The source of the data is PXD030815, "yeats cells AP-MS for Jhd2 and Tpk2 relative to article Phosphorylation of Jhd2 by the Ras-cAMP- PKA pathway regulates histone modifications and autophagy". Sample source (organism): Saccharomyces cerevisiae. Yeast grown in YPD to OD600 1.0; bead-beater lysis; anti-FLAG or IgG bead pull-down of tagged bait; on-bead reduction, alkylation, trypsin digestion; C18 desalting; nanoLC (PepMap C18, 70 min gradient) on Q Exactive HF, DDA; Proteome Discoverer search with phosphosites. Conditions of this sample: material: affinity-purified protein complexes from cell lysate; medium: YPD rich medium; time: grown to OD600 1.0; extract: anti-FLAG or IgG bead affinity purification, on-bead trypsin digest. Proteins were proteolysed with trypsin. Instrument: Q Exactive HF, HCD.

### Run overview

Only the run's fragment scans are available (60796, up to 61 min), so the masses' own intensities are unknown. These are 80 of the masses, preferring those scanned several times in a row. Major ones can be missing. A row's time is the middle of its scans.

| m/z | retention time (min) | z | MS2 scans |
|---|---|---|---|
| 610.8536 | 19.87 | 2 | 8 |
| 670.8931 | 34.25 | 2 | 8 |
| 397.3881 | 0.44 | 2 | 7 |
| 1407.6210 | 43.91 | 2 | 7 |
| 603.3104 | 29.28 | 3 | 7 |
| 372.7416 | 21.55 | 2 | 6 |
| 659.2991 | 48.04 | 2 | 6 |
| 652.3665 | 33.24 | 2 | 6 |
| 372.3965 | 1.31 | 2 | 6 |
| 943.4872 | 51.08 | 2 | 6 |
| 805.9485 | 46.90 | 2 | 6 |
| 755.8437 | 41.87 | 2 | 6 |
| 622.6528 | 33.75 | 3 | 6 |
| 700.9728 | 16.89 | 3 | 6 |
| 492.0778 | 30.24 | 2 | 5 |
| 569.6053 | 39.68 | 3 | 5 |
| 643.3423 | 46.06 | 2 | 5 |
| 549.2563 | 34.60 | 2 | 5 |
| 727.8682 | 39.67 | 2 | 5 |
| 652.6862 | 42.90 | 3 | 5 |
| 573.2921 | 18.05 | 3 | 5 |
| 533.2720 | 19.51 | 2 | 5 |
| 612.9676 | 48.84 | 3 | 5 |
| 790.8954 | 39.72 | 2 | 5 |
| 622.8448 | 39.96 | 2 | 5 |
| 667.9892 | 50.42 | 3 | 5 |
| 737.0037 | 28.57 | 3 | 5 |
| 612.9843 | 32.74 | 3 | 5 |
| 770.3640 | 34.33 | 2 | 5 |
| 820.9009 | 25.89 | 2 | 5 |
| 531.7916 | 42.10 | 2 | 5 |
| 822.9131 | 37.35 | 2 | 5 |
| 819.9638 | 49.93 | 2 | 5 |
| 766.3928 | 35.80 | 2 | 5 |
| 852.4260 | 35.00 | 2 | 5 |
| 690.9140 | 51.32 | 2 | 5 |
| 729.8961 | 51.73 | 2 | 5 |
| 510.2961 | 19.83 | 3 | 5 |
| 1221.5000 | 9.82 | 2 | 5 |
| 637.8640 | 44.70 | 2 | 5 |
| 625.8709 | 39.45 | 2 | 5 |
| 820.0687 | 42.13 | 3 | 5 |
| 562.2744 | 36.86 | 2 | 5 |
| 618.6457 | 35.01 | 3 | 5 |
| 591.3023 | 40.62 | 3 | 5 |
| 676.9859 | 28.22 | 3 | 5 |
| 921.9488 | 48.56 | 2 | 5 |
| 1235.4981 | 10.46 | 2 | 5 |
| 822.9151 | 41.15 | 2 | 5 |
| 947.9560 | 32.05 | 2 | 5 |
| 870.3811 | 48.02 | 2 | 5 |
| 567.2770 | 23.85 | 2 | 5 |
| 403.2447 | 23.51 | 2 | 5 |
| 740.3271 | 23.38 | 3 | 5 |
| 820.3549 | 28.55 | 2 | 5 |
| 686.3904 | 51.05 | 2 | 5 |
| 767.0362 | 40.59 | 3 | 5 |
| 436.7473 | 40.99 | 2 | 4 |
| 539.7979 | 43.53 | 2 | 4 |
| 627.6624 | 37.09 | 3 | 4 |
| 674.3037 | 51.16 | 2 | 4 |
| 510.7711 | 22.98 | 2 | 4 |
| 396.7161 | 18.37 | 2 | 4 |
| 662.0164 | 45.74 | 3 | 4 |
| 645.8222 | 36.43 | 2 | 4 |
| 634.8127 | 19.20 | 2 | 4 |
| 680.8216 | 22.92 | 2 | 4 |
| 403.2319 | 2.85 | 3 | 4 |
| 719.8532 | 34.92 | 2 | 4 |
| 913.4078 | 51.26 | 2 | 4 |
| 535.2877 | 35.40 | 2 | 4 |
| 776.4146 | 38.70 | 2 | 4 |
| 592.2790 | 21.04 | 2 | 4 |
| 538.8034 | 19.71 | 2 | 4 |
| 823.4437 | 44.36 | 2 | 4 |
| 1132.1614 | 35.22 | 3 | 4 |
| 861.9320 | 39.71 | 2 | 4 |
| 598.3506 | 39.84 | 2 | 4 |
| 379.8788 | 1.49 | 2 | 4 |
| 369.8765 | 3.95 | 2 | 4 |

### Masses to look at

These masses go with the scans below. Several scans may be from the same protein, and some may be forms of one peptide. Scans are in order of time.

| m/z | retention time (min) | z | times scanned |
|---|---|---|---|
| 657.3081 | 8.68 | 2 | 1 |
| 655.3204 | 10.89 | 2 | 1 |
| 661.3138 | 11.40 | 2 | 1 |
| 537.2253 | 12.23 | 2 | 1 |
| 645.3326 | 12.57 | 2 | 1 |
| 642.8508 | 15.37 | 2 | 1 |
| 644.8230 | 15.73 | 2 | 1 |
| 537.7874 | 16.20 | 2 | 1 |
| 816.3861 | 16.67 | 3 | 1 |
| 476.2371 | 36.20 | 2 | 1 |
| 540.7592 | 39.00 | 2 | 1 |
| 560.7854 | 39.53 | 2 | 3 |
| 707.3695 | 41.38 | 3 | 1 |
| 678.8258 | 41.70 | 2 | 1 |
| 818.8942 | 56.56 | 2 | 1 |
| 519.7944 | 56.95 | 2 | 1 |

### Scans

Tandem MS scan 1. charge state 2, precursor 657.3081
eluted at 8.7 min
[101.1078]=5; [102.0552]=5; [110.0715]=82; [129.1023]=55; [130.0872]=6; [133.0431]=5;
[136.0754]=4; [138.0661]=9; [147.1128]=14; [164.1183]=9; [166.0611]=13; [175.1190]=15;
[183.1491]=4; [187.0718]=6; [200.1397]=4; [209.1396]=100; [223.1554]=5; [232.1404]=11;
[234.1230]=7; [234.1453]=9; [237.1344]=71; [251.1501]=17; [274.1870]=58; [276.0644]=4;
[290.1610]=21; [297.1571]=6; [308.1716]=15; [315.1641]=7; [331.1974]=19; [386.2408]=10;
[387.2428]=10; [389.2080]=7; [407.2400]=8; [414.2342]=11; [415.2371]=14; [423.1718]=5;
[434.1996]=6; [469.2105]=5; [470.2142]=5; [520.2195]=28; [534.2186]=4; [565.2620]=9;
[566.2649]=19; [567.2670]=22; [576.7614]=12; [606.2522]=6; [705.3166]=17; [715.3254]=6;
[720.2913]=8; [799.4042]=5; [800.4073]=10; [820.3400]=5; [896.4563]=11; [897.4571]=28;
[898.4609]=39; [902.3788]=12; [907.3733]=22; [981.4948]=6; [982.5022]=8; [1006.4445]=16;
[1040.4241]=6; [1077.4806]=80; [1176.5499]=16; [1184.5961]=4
Proposed sequence: HVAVSDSNDDVR
Confidence: 0.99
Could also be: none
From: 26S proteasome regulatory subunit RPN2 (RPN2, P32565)
Peak annotations:
ion	m/z
imm. H	110.0715
y(1)	175.1190
a(2)	209.1396
b(2)	237.1344
y(2)	274.1870
b(3)-H2O	290.1610
b(3)	308.1716
b(4)	407.2400
y(6)	705.3166
y(7)	820.3400
y(8)	907.3733
y(9)	1006.4445
b(10)	1040.4241
y(10)	1077.4806
y(11)	1176.5499

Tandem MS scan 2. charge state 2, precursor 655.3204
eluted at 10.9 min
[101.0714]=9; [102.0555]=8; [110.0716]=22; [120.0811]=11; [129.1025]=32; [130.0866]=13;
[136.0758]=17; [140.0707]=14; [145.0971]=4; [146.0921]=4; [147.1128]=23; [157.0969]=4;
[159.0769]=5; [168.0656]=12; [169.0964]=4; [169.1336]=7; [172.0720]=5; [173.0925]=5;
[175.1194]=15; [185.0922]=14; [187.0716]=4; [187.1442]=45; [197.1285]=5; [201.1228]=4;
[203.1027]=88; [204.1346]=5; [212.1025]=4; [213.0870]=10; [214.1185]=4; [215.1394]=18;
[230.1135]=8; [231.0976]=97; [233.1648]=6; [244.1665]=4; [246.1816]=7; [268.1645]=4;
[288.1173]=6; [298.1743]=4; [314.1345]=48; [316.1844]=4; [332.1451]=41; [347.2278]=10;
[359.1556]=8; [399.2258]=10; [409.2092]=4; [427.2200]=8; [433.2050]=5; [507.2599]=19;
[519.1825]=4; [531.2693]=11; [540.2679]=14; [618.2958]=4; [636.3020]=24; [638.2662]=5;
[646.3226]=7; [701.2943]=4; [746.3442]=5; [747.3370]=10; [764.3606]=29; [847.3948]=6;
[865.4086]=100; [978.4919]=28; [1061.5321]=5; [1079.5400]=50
Proposed sequence: TETITQEC(cam)TVK
Confidence: 0.99
Could also be: none
From: PAN2-PAN3 deadenylation complex catalytic subunit PAN2 (PAN2, P53010)
Peak annotations:
ion	m/z
imm. Q	101.0714
imm. E	102.0555
y(1)-H2O	129.1025
y(1)-NH3	130.0866
y(1)	147.1128
int(TI-CO)	187.1442
int(TI-H2O)	197.1285
int(TV)	201.1228
a(2)	203.1027
int(TQ-H2O)	212.1025
b(2)-H2O	213.0870
int(TI)	215.1394
int(TQ)	230.1135
b(2)	231.0976
y(2)	246.1816
int(TIT-H2O)	298.1743
b(3)-H2O	314.1345
int(TIT)	316.1844
b(3)	332.1451
y(3)	347.2278
int(TQE)	359.1556
b(4)-H2O	427.2200
y(7)++	433.2050
y(4)	507.2599
y(9)-H2O++	531.2693
y(9)++	540.2679
y(5)-H2O	618.2958
y(5)	636.3020
y(6)-H2O	746.3442
y(6)-NH3	747.3370
y(6)	764.3606
y(7)-H2O	847.3948
y(7)	865.4086
y(8)	978.4919
y(9)-H2O	1061.5321
y(9)	1079.5400

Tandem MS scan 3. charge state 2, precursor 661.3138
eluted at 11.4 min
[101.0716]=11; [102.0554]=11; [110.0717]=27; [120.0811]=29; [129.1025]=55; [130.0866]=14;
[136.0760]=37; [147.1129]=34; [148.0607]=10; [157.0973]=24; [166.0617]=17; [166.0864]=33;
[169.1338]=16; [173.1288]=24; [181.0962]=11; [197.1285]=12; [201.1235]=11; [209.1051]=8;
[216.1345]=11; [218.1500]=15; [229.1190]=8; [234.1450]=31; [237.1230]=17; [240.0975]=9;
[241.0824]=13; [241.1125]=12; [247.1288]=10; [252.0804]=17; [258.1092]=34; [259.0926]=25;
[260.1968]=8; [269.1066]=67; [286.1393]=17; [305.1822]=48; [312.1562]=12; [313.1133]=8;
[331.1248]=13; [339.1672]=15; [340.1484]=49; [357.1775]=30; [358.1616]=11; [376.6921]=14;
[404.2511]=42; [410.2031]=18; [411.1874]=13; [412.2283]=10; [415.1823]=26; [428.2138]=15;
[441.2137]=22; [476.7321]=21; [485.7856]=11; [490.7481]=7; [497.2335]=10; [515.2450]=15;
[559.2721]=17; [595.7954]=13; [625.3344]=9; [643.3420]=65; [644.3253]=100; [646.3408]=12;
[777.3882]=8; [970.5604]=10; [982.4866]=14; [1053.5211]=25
Proposed sequence: MHAGTTDNSFIK
Confidence: 0.90
Could also be: none
From: 26S proteasome regulatory subunit RPN2 (RPN2, P32565)
Peak annotations:
ion	m/z
imm. H	110.0717
imm. F	120.0811
y(1)-H2O	129.1025
y(1)-NH3	130.0866
y(1)	147.1129
a(2)	241.1125
y(2)	260.1968
b(2)	269.1066
int(TDN-H2O)	313.1133
int(TDN)	331.1248
y(11)++	595.7954
y(9)	982.4866
y(10)	1053.5211

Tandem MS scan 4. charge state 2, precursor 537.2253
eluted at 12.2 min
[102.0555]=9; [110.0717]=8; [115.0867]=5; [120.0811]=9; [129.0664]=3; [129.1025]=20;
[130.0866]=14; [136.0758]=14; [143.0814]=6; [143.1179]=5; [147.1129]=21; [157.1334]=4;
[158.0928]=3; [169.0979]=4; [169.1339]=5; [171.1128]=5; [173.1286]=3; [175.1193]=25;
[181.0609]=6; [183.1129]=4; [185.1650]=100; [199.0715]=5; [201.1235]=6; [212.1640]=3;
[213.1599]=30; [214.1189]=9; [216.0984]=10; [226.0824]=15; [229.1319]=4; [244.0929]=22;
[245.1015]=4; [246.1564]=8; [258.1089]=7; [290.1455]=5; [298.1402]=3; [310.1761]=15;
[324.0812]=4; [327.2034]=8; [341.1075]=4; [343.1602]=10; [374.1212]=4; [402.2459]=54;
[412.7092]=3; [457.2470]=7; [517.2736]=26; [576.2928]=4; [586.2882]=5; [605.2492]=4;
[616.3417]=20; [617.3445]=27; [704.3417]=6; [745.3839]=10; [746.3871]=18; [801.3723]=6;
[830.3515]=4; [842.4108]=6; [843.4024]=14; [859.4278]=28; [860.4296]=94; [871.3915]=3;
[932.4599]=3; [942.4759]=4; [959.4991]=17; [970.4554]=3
Proposed sequence: ENDEEFYK
Confidence: 0.99
Could also be: none
From: 26S proteasome regulatory subunit RPN2 (RPN2, P32565)
Peak annotations:
ion	m/z
a(1)	102.0555
imm. F	120.0811
y(1)-H2O	129.1025
y(1)-NH3	130.0866
imm. Y	136.0758
y(1)	147.1129
a(2)	216.0984
b(2)-H2O	226.0824
b(2)	244.0929
y(2)	310.1761
b(3)-H2O	341.1075
y(3)	457.2470
y(4)	586.2882
y(6)	830.3515

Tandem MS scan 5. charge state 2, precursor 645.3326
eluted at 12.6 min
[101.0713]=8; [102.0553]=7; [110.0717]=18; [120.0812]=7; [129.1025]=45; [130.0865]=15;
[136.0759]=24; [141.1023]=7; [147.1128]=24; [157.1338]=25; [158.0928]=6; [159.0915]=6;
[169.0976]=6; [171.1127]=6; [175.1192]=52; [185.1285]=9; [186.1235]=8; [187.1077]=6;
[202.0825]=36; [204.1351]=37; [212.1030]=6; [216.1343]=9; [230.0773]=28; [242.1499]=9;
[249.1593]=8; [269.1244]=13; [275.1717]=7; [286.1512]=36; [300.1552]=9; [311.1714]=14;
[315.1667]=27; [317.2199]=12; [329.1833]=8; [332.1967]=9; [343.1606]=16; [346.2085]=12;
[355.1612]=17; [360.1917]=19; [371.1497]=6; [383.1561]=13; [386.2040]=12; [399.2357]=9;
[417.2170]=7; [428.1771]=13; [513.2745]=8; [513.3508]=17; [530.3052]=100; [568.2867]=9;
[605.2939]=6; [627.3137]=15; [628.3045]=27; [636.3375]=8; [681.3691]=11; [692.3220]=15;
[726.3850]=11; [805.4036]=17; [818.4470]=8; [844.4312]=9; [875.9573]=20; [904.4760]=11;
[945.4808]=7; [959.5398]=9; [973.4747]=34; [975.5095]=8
Proposed sequence: SNLAVISSQNEK
Confidence: 0.90
Could also be: none
From: PAN2-PAN3 deadenylation complex catalytic subunit PAN2 (PAN2, P53010)
Peak annotations:
ion	m/z
imm. Q	101.0713
imm. E	102.0553
y(1)-H2O	129.1025
y(1)-NH3	130.0865
y(1)	147.1128
b(2)	202.0825
b(3)	315.1667
b(4)	386.2040
y(5)	605.2939
precursor-H2O++	636.3375
y(6)	692.3220
y(7)	805.4036
y(8)	904.4760
y(9)	975.5095
Probably co-isolated: RPANEIYEIGK (2+), giving y(2) 204.1351, y(3) 317.2199, b(5) 568.2867, b(6) 681.3691, b(7) 844.4312, b(8) 973.4747

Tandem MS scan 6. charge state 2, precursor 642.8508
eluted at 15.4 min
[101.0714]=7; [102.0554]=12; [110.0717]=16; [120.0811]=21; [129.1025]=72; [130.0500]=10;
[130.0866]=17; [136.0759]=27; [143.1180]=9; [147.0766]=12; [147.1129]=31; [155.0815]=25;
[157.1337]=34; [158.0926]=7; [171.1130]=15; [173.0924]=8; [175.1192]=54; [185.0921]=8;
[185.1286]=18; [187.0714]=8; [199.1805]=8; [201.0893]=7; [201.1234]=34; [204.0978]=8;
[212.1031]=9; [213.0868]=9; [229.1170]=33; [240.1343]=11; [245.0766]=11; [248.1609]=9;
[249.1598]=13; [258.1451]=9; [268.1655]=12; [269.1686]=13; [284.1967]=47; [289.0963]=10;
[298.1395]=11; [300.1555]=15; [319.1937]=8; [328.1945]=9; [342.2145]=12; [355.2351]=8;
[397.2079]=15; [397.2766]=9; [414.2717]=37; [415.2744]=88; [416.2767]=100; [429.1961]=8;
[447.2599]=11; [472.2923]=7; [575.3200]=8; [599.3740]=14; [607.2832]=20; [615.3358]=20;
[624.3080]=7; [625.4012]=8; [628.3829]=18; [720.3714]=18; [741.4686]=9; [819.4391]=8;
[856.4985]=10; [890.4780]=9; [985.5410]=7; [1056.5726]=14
Proposed sequence: ALDELKPEIEK
Confidence: 0.90
Could also be: none
From: Exosome complex protein LRP1 (LRP1, P38801)
Peak annotations:
ion	m/z
imm. E	102.0554
y(1)-H2O	129.1025
y(1)-NH3	130.0866
y(1)	147.1129
a(2)	157.1337
b(2)	185.1286
y(2)-H2O	258.1451
b(3)	300.1555
b(4)	429.1961
y(5)	615.3358

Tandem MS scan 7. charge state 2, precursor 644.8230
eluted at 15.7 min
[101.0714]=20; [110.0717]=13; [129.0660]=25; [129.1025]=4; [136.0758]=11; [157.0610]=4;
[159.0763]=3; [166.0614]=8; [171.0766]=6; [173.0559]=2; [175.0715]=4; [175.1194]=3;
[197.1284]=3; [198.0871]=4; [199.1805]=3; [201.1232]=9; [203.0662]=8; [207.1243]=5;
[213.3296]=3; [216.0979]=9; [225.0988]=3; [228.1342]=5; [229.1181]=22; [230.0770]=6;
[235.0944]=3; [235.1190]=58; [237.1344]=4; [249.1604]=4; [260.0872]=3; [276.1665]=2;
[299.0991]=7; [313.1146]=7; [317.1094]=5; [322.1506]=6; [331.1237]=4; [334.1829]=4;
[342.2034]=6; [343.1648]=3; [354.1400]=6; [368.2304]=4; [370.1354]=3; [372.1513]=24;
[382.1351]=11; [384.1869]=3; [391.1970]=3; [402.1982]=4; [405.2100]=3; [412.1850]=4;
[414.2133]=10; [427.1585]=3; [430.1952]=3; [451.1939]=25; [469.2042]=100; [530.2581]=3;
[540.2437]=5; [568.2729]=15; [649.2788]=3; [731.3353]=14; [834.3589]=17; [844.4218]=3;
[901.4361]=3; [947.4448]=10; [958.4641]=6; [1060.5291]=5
Proposed sequence: VEILGQEDETR
Confidence: 0.90
Could also be: none
From: Retrograde regulation protein 2 (RTG2, P32608)
Peak annotations:
ion	m/z
imm. Q	101.0714
y(1)	175.1194
a(2)	201.1232
b(2)	229.1181
y(2)	276.1665
b(3)	342.2034
y(3)	405.2100
y(5)	649.2788
y(7)	834.3589
y(8)	947.4448
y(9)	1060.5291

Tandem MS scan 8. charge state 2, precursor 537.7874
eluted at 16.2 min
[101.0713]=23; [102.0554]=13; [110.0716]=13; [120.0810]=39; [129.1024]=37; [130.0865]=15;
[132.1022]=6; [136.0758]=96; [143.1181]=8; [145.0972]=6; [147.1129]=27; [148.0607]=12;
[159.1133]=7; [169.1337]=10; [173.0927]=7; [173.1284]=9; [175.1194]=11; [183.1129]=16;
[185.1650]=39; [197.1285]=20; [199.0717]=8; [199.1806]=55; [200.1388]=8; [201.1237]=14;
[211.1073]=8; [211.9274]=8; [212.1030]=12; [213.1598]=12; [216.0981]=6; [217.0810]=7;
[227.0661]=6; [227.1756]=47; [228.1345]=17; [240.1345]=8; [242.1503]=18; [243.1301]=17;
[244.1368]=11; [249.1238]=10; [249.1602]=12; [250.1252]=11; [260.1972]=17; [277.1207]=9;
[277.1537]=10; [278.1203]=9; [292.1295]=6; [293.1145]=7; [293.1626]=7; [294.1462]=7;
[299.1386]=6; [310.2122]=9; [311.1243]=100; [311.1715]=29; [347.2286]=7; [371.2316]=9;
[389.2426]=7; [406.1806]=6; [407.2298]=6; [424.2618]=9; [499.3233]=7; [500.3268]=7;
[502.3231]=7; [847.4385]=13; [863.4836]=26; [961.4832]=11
Proposed sequence: LNDTEIELK
Confidence: 0.90
Could also be: none
From: E3 ubiquitin-protein ligase BRE1 (BRE1, Q07457)
Peak annotations:
ion	m/z
imm. E	102.0554
y(1)-H2O	129.1024
y(1)-NH3	130.0865
y(1)	147.1129
a(2)	200.1388
b(2)-NH3	211.1073
b(2)	228.1345
y(2)	260.1972
y(3)-H2O	371.2316
y(3)	389.2426
y(4)	502.3231
y(7)	847.4385
y(8)	961.4832

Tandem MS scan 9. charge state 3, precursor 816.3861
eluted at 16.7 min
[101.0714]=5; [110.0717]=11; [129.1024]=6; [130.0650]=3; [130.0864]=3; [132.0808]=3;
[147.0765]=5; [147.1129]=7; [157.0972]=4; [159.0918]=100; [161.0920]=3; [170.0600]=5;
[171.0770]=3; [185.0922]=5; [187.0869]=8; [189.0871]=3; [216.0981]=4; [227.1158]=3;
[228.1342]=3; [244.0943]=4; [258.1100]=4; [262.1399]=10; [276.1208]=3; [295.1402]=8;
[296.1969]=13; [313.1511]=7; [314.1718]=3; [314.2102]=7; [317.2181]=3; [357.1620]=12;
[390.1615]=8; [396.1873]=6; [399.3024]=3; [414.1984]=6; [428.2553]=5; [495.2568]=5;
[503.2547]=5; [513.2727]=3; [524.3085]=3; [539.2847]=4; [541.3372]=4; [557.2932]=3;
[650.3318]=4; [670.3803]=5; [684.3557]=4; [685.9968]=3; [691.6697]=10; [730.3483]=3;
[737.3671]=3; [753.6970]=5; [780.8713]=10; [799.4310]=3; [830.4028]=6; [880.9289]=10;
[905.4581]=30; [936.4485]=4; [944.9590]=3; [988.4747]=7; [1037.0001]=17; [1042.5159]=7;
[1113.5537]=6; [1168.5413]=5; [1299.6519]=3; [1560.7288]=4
Proposed sequence: unidentified

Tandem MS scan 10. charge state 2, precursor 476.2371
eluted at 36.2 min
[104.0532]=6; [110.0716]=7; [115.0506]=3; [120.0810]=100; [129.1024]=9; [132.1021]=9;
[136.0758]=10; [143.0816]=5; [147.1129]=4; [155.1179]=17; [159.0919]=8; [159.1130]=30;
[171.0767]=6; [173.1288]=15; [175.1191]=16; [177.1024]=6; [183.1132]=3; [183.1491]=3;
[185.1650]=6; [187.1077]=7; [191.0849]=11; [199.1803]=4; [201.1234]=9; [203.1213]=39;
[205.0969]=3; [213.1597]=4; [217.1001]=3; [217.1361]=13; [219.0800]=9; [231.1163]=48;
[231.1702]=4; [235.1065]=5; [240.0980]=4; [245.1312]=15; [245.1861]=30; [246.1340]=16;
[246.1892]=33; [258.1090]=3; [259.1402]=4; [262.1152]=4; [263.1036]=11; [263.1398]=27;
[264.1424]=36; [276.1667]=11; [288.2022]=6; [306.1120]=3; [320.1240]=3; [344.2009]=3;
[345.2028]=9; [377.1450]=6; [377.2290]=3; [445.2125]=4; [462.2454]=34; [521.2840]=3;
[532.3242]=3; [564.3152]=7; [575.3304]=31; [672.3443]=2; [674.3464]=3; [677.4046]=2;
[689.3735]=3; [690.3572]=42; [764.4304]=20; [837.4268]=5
Proposed sequence: GGFDLWTR
Confidence: 0.99
Could also be: none
From: Retrograde regulation protein 2 (RTG2, P32608)
Peak annotations:
ion	m/z
b(2)	115.0506
imm. F	120.0810
imm. W	159.0919
y(1)	175.1191
y(2)-NH3	259.1402
b(3)	262.1152
y(2)	276.1667
int(GFD)	320.1240
b(4)	377.1450
y(3)	462.2454
y(4)	575.3304
y(5)-H2O	672.3443
y(5)	690.3572
y(6)	837.4268

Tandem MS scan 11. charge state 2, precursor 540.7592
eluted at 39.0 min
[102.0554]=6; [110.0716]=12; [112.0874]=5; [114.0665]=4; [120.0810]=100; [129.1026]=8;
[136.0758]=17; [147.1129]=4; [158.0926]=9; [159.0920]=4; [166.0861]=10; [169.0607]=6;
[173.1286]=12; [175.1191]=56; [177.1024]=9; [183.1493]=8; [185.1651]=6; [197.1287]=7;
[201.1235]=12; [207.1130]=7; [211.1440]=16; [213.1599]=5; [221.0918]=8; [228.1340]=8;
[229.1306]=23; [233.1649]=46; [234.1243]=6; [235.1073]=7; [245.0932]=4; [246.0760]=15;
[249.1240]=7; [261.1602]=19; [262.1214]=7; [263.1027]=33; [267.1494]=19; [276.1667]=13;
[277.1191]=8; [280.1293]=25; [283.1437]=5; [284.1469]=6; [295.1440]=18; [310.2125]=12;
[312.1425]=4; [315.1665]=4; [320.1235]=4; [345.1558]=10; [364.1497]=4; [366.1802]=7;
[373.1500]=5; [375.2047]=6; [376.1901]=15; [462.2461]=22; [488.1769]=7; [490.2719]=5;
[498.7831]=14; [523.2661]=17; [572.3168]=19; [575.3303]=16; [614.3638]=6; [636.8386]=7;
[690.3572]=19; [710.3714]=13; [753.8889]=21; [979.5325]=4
Relative to scan 10, this peptide measures about 129.04 Da heavier. Recurring here: scan 10's y(1), y(2), y(3), y(4) and y(5).
Proposed sequence: EGGFDLWTR
Confidence: 0.99
Could also be: none
From: Retrograde regulation protein 2 (RTG2, P32608)
Peak annotations:
ion	m/z
a(1)	102.0554
imm. R-NH3	112.0874
imm. F	120.0810
y(1)-NH3	158.0926
imm. W	159.0920
b(2)-H2O	169.0607
y(1)	175.1191
y(2)	276.1667
int(GFD)	320.1235
b(4)-H2O	373.1500
y(3)	462.2461
b(5)-H2O	488.1769
y(4)	575.3303
y(5)	690.3572

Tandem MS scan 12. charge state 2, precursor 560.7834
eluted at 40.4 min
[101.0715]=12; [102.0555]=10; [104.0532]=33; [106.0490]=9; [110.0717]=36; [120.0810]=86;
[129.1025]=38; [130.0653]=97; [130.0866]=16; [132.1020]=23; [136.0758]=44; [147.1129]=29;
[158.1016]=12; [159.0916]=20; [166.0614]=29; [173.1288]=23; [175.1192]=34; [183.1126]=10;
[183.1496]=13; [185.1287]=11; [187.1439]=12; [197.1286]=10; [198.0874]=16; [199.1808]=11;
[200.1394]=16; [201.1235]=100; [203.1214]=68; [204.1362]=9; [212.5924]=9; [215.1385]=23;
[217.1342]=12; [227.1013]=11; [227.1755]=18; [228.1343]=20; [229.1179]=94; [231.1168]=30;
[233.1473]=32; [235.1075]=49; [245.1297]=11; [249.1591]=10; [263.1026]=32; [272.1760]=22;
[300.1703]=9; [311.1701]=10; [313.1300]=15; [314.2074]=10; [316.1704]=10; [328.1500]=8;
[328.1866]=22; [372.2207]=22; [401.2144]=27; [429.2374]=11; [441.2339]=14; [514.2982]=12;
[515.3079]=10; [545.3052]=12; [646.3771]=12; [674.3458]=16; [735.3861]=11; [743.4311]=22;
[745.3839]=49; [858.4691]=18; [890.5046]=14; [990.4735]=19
Proposed sequence: DFIAELQER
Confidence: 0.99
Could also be: none
From: Uncharacterized protein YLR287C (YLR287C, Q05881)
Peak annotations:
ion	m/z
imm. Q	101.0715
imm. E	102.0555
imm. F	120.0810
y(1)	175.1192
a(2)	235.1075
b(2)	263.1026
y(4)	545.3052
y(5)	674.3458
y(6)	745.3839
y(7)	858.4691

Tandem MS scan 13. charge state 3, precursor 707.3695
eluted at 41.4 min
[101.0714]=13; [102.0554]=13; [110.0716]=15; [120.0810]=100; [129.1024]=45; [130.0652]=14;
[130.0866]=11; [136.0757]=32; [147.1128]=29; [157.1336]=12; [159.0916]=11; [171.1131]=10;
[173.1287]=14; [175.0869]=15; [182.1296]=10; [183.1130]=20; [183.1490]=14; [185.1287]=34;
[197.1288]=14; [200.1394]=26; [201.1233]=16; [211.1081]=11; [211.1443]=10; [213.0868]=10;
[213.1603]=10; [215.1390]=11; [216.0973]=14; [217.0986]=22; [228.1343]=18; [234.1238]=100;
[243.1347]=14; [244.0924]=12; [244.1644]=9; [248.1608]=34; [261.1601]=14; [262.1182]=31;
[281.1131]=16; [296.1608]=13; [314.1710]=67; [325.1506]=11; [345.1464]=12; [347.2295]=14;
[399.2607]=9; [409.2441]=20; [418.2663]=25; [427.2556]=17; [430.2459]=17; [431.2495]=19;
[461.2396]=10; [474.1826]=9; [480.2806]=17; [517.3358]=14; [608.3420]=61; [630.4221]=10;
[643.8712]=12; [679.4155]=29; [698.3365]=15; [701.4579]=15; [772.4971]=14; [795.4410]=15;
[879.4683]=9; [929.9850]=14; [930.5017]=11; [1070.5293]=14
Proposed sequence: NFTNEEVKEEQAALVAVTK
Confidence: 0.99
Could also be: none
From: Uncharacterized protein YLR287C (YLR287C, Q05881)
Peak annotations:
ion	m/z
imm. Q	101.0714
imm. E	102.0554
imm. F	120.0810
y(1)-H2O	129.1024
y(1)-NH3	130.0866
y(1)	147.1128
y(4)-NH3++	201.1233
a(2)	234.1238
y(2)	248.1608
b(2)	262.1182
y(3)	347.2295
y(4)	418.2663
int(TNEE)	474.1826
y(5)	517.3358
y(6)	630.4221
y(12)++	643.8712
y(7)	701.4579
y(8)	772.4971
y(16)++	879.4683
y(17)++	929.9850

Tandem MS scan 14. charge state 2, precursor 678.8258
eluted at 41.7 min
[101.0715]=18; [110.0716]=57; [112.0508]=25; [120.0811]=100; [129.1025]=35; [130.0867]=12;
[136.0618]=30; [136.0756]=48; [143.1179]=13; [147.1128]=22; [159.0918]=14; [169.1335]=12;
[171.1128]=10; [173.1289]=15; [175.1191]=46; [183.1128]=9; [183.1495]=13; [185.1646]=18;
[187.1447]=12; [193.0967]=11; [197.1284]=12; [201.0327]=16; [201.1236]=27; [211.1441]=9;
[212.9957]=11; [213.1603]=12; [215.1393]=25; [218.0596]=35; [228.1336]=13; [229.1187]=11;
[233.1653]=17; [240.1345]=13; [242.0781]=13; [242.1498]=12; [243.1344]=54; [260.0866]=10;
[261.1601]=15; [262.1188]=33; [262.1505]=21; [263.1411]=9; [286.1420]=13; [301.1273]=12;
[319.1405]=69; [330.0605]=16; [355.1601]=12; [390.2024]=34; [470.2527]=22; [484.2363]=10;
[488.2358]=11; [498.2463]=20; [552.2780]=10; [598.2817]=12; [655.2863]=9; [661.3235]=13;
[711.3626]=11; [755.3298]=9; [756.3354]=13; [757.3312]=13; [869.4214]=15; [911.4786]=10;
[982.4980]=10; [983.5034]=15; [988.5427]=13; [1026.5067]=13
Proposed sequence: GC(cam)LDSLLNYSSK
Confidence: 0.90
Could also be: none
From: PAN2-PAN3 deadenylation complex catalytic subunit PAN2 (PAN2, P53010)
Peak annotations:
ion	m/z
y(1)-H2O	129.1025
y(1)-NH3	130.0867
imm. Y	136.0756
y(1)	147.1128
b(2)	218.0596
y(4)	484.2363
y(5)	598.2817
y(6)	711.3626
y(8)	911.4786
y(9)	1026.5067

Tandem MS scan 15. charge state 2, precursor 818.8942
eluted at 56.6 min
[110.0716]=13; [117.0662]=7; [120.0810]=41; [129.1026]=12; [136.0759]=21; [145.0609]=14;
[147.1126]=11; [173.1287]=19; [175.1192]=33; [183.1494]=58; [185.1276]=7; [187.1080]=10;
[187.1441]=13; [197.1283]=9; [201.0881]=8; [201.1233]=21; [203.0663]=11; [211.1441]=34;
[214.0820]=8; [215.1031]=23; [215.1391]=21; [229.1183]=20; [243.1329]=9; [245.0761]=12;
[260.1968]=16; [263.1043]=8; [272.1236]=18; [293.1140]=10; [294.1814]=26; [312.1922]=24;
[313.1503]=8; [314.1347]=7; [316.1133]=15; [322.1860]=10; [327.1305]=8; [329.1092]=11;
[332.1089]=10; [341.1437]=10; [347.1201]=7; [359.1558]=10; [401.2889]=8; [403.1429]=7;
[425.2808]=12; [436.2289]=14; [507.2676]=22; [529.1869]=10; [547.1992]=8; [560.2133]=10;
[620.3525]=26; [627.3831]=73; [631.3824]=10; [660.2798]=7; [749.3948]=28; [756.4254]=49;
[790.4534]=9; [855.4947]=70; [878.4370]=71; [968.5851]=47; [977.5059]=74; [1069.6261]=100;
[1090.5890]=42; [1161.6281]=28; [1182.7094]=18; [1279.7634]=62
Proposed sequence: GSSDEALVEELANFR
Confidence: 0.99
Could also be: none
From: E3 ubiquitin-protein ligase BRE1 (BRE1, Q07457)
Peak annotations:
ion	m/z
a(2)	117.0662
imm. F	120.0810
b(2)	145.0609
y(1)	175.1192
b(3)-H2O	214.0820
int(DEA)	316.1133
y(2)	322.1860
b(4)-H2O	329.1092
int(SDE)	332.1089
b(4)	347.1201
int(SDEA)	403.1429
y(3)	436.2289
y(4)	507.2676
b(6)-H2O	529.1869
b(6)	547.1992
y(5)	620.3525
b(7)	660.2798
y(6)	749.3948
y(7)	878.4370
y(8)	977.5059
y(9)	1090.5890
y(10)	1161.6281

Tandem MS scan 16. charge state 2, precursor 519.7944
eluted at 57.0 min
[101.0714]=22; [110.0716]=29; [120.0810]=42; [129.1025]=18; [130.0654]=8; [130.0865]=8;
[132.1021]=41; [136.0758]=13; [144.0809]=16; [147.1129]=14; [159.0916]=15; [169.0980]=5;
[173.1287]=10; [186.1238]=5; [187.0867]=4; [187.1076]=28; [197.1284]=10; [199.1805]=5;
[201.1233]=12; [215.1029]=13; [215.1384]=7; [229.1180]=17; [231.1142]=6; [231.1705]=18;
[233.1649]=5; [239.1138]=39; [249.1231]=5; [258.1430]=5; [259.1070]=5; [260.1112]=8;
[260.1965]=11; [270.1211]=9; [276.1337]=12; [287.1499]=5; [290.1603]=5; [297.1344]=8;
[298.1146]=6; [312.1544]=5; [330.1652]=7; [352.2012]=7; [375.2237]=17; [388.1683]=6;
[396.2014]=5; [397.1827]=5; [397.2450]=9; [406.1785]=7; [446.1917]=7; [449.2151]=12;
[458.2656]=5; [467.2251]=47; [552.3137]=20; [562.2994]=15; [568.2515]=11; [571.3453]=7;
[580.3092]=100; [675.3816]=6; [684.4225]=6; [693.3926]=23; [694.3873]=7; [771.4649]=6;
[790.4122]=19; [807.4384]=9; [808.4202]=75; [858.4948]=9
Proposed sequence: unidentified

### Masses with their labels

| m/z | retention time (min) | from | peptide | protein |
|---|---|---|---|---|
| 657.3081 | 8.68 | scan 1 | HVAVSDSNDDVR | RPN2 |
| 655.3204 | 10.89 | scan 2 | TETITQEC(cam)TVK | PAN2 |
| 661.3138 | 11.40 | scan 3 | MHAGTTDNSFIK | RPN2 |
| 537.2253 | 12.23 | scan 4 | ENDEEFYK | RPN2 |
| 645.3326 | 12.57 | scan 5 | SNLAVISSQNEK | PAN2 |
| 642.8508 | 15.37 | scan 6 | ALDELKPEIEK | LRP1 |
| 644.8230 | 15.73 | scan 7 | VEILGQEDETR | RTG2 |
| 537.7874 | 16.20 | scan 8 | LNDTEIELK | BRE1 |
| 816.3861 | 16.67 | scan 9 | not assigned | - |
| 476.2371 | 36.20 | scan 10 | GGFDLWTR | RTG2 |
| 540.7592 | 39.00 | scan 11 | EGGFDLWTR | RTG2 |
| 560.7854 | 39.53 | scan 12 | DFIAELQER | YLR287C |
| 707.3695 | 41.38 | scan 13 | NFTNEEVKEEQAALVAVTK | YLR287C |
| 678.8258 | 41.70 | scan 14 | GC(cam)LDSLLNYSSK | PAN2 |
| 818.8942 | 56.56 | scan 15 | GSSDEALVEELANFR | BRE1 |
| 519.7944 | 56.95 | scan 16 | not assigned | - |

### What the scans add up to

- Scans 1, 3 and 4: 3 peptides of 26S proteasome regulatory subunit RPN2 (RPN2, P32565). These scans cover residues 339-350, 573-584 and 851-858 of its 945 residues.
- Scans 2, 5 and 14: 3 peptides of PAN2-PAN3 deadenylation complex catalytic subunit PAN2 (PAN2, P53010). These scans cover residues 150-161, 409-420 and 719-729 of its 1115 residues.
- Scans 7, 10 and 11: 3 peptides of Retrograde regulation protein 2 (RTG2, P32608). These scans cover residues 129-139 and 232-240 of its 588 residues.
- Scans 8 and 15: 2 peptides of E3 ubiquitin-protein ligase BRE1 (BRE1, Q07457). These scans cover residues 592-600 and 629-643 of its 700 residues.
- Scans 12 and 13: 2 peptides of Uncharacterized protein YLR287C (YLR287C, Q05881). These scans cover residues 131-139 and 306-324 of its 355 residues.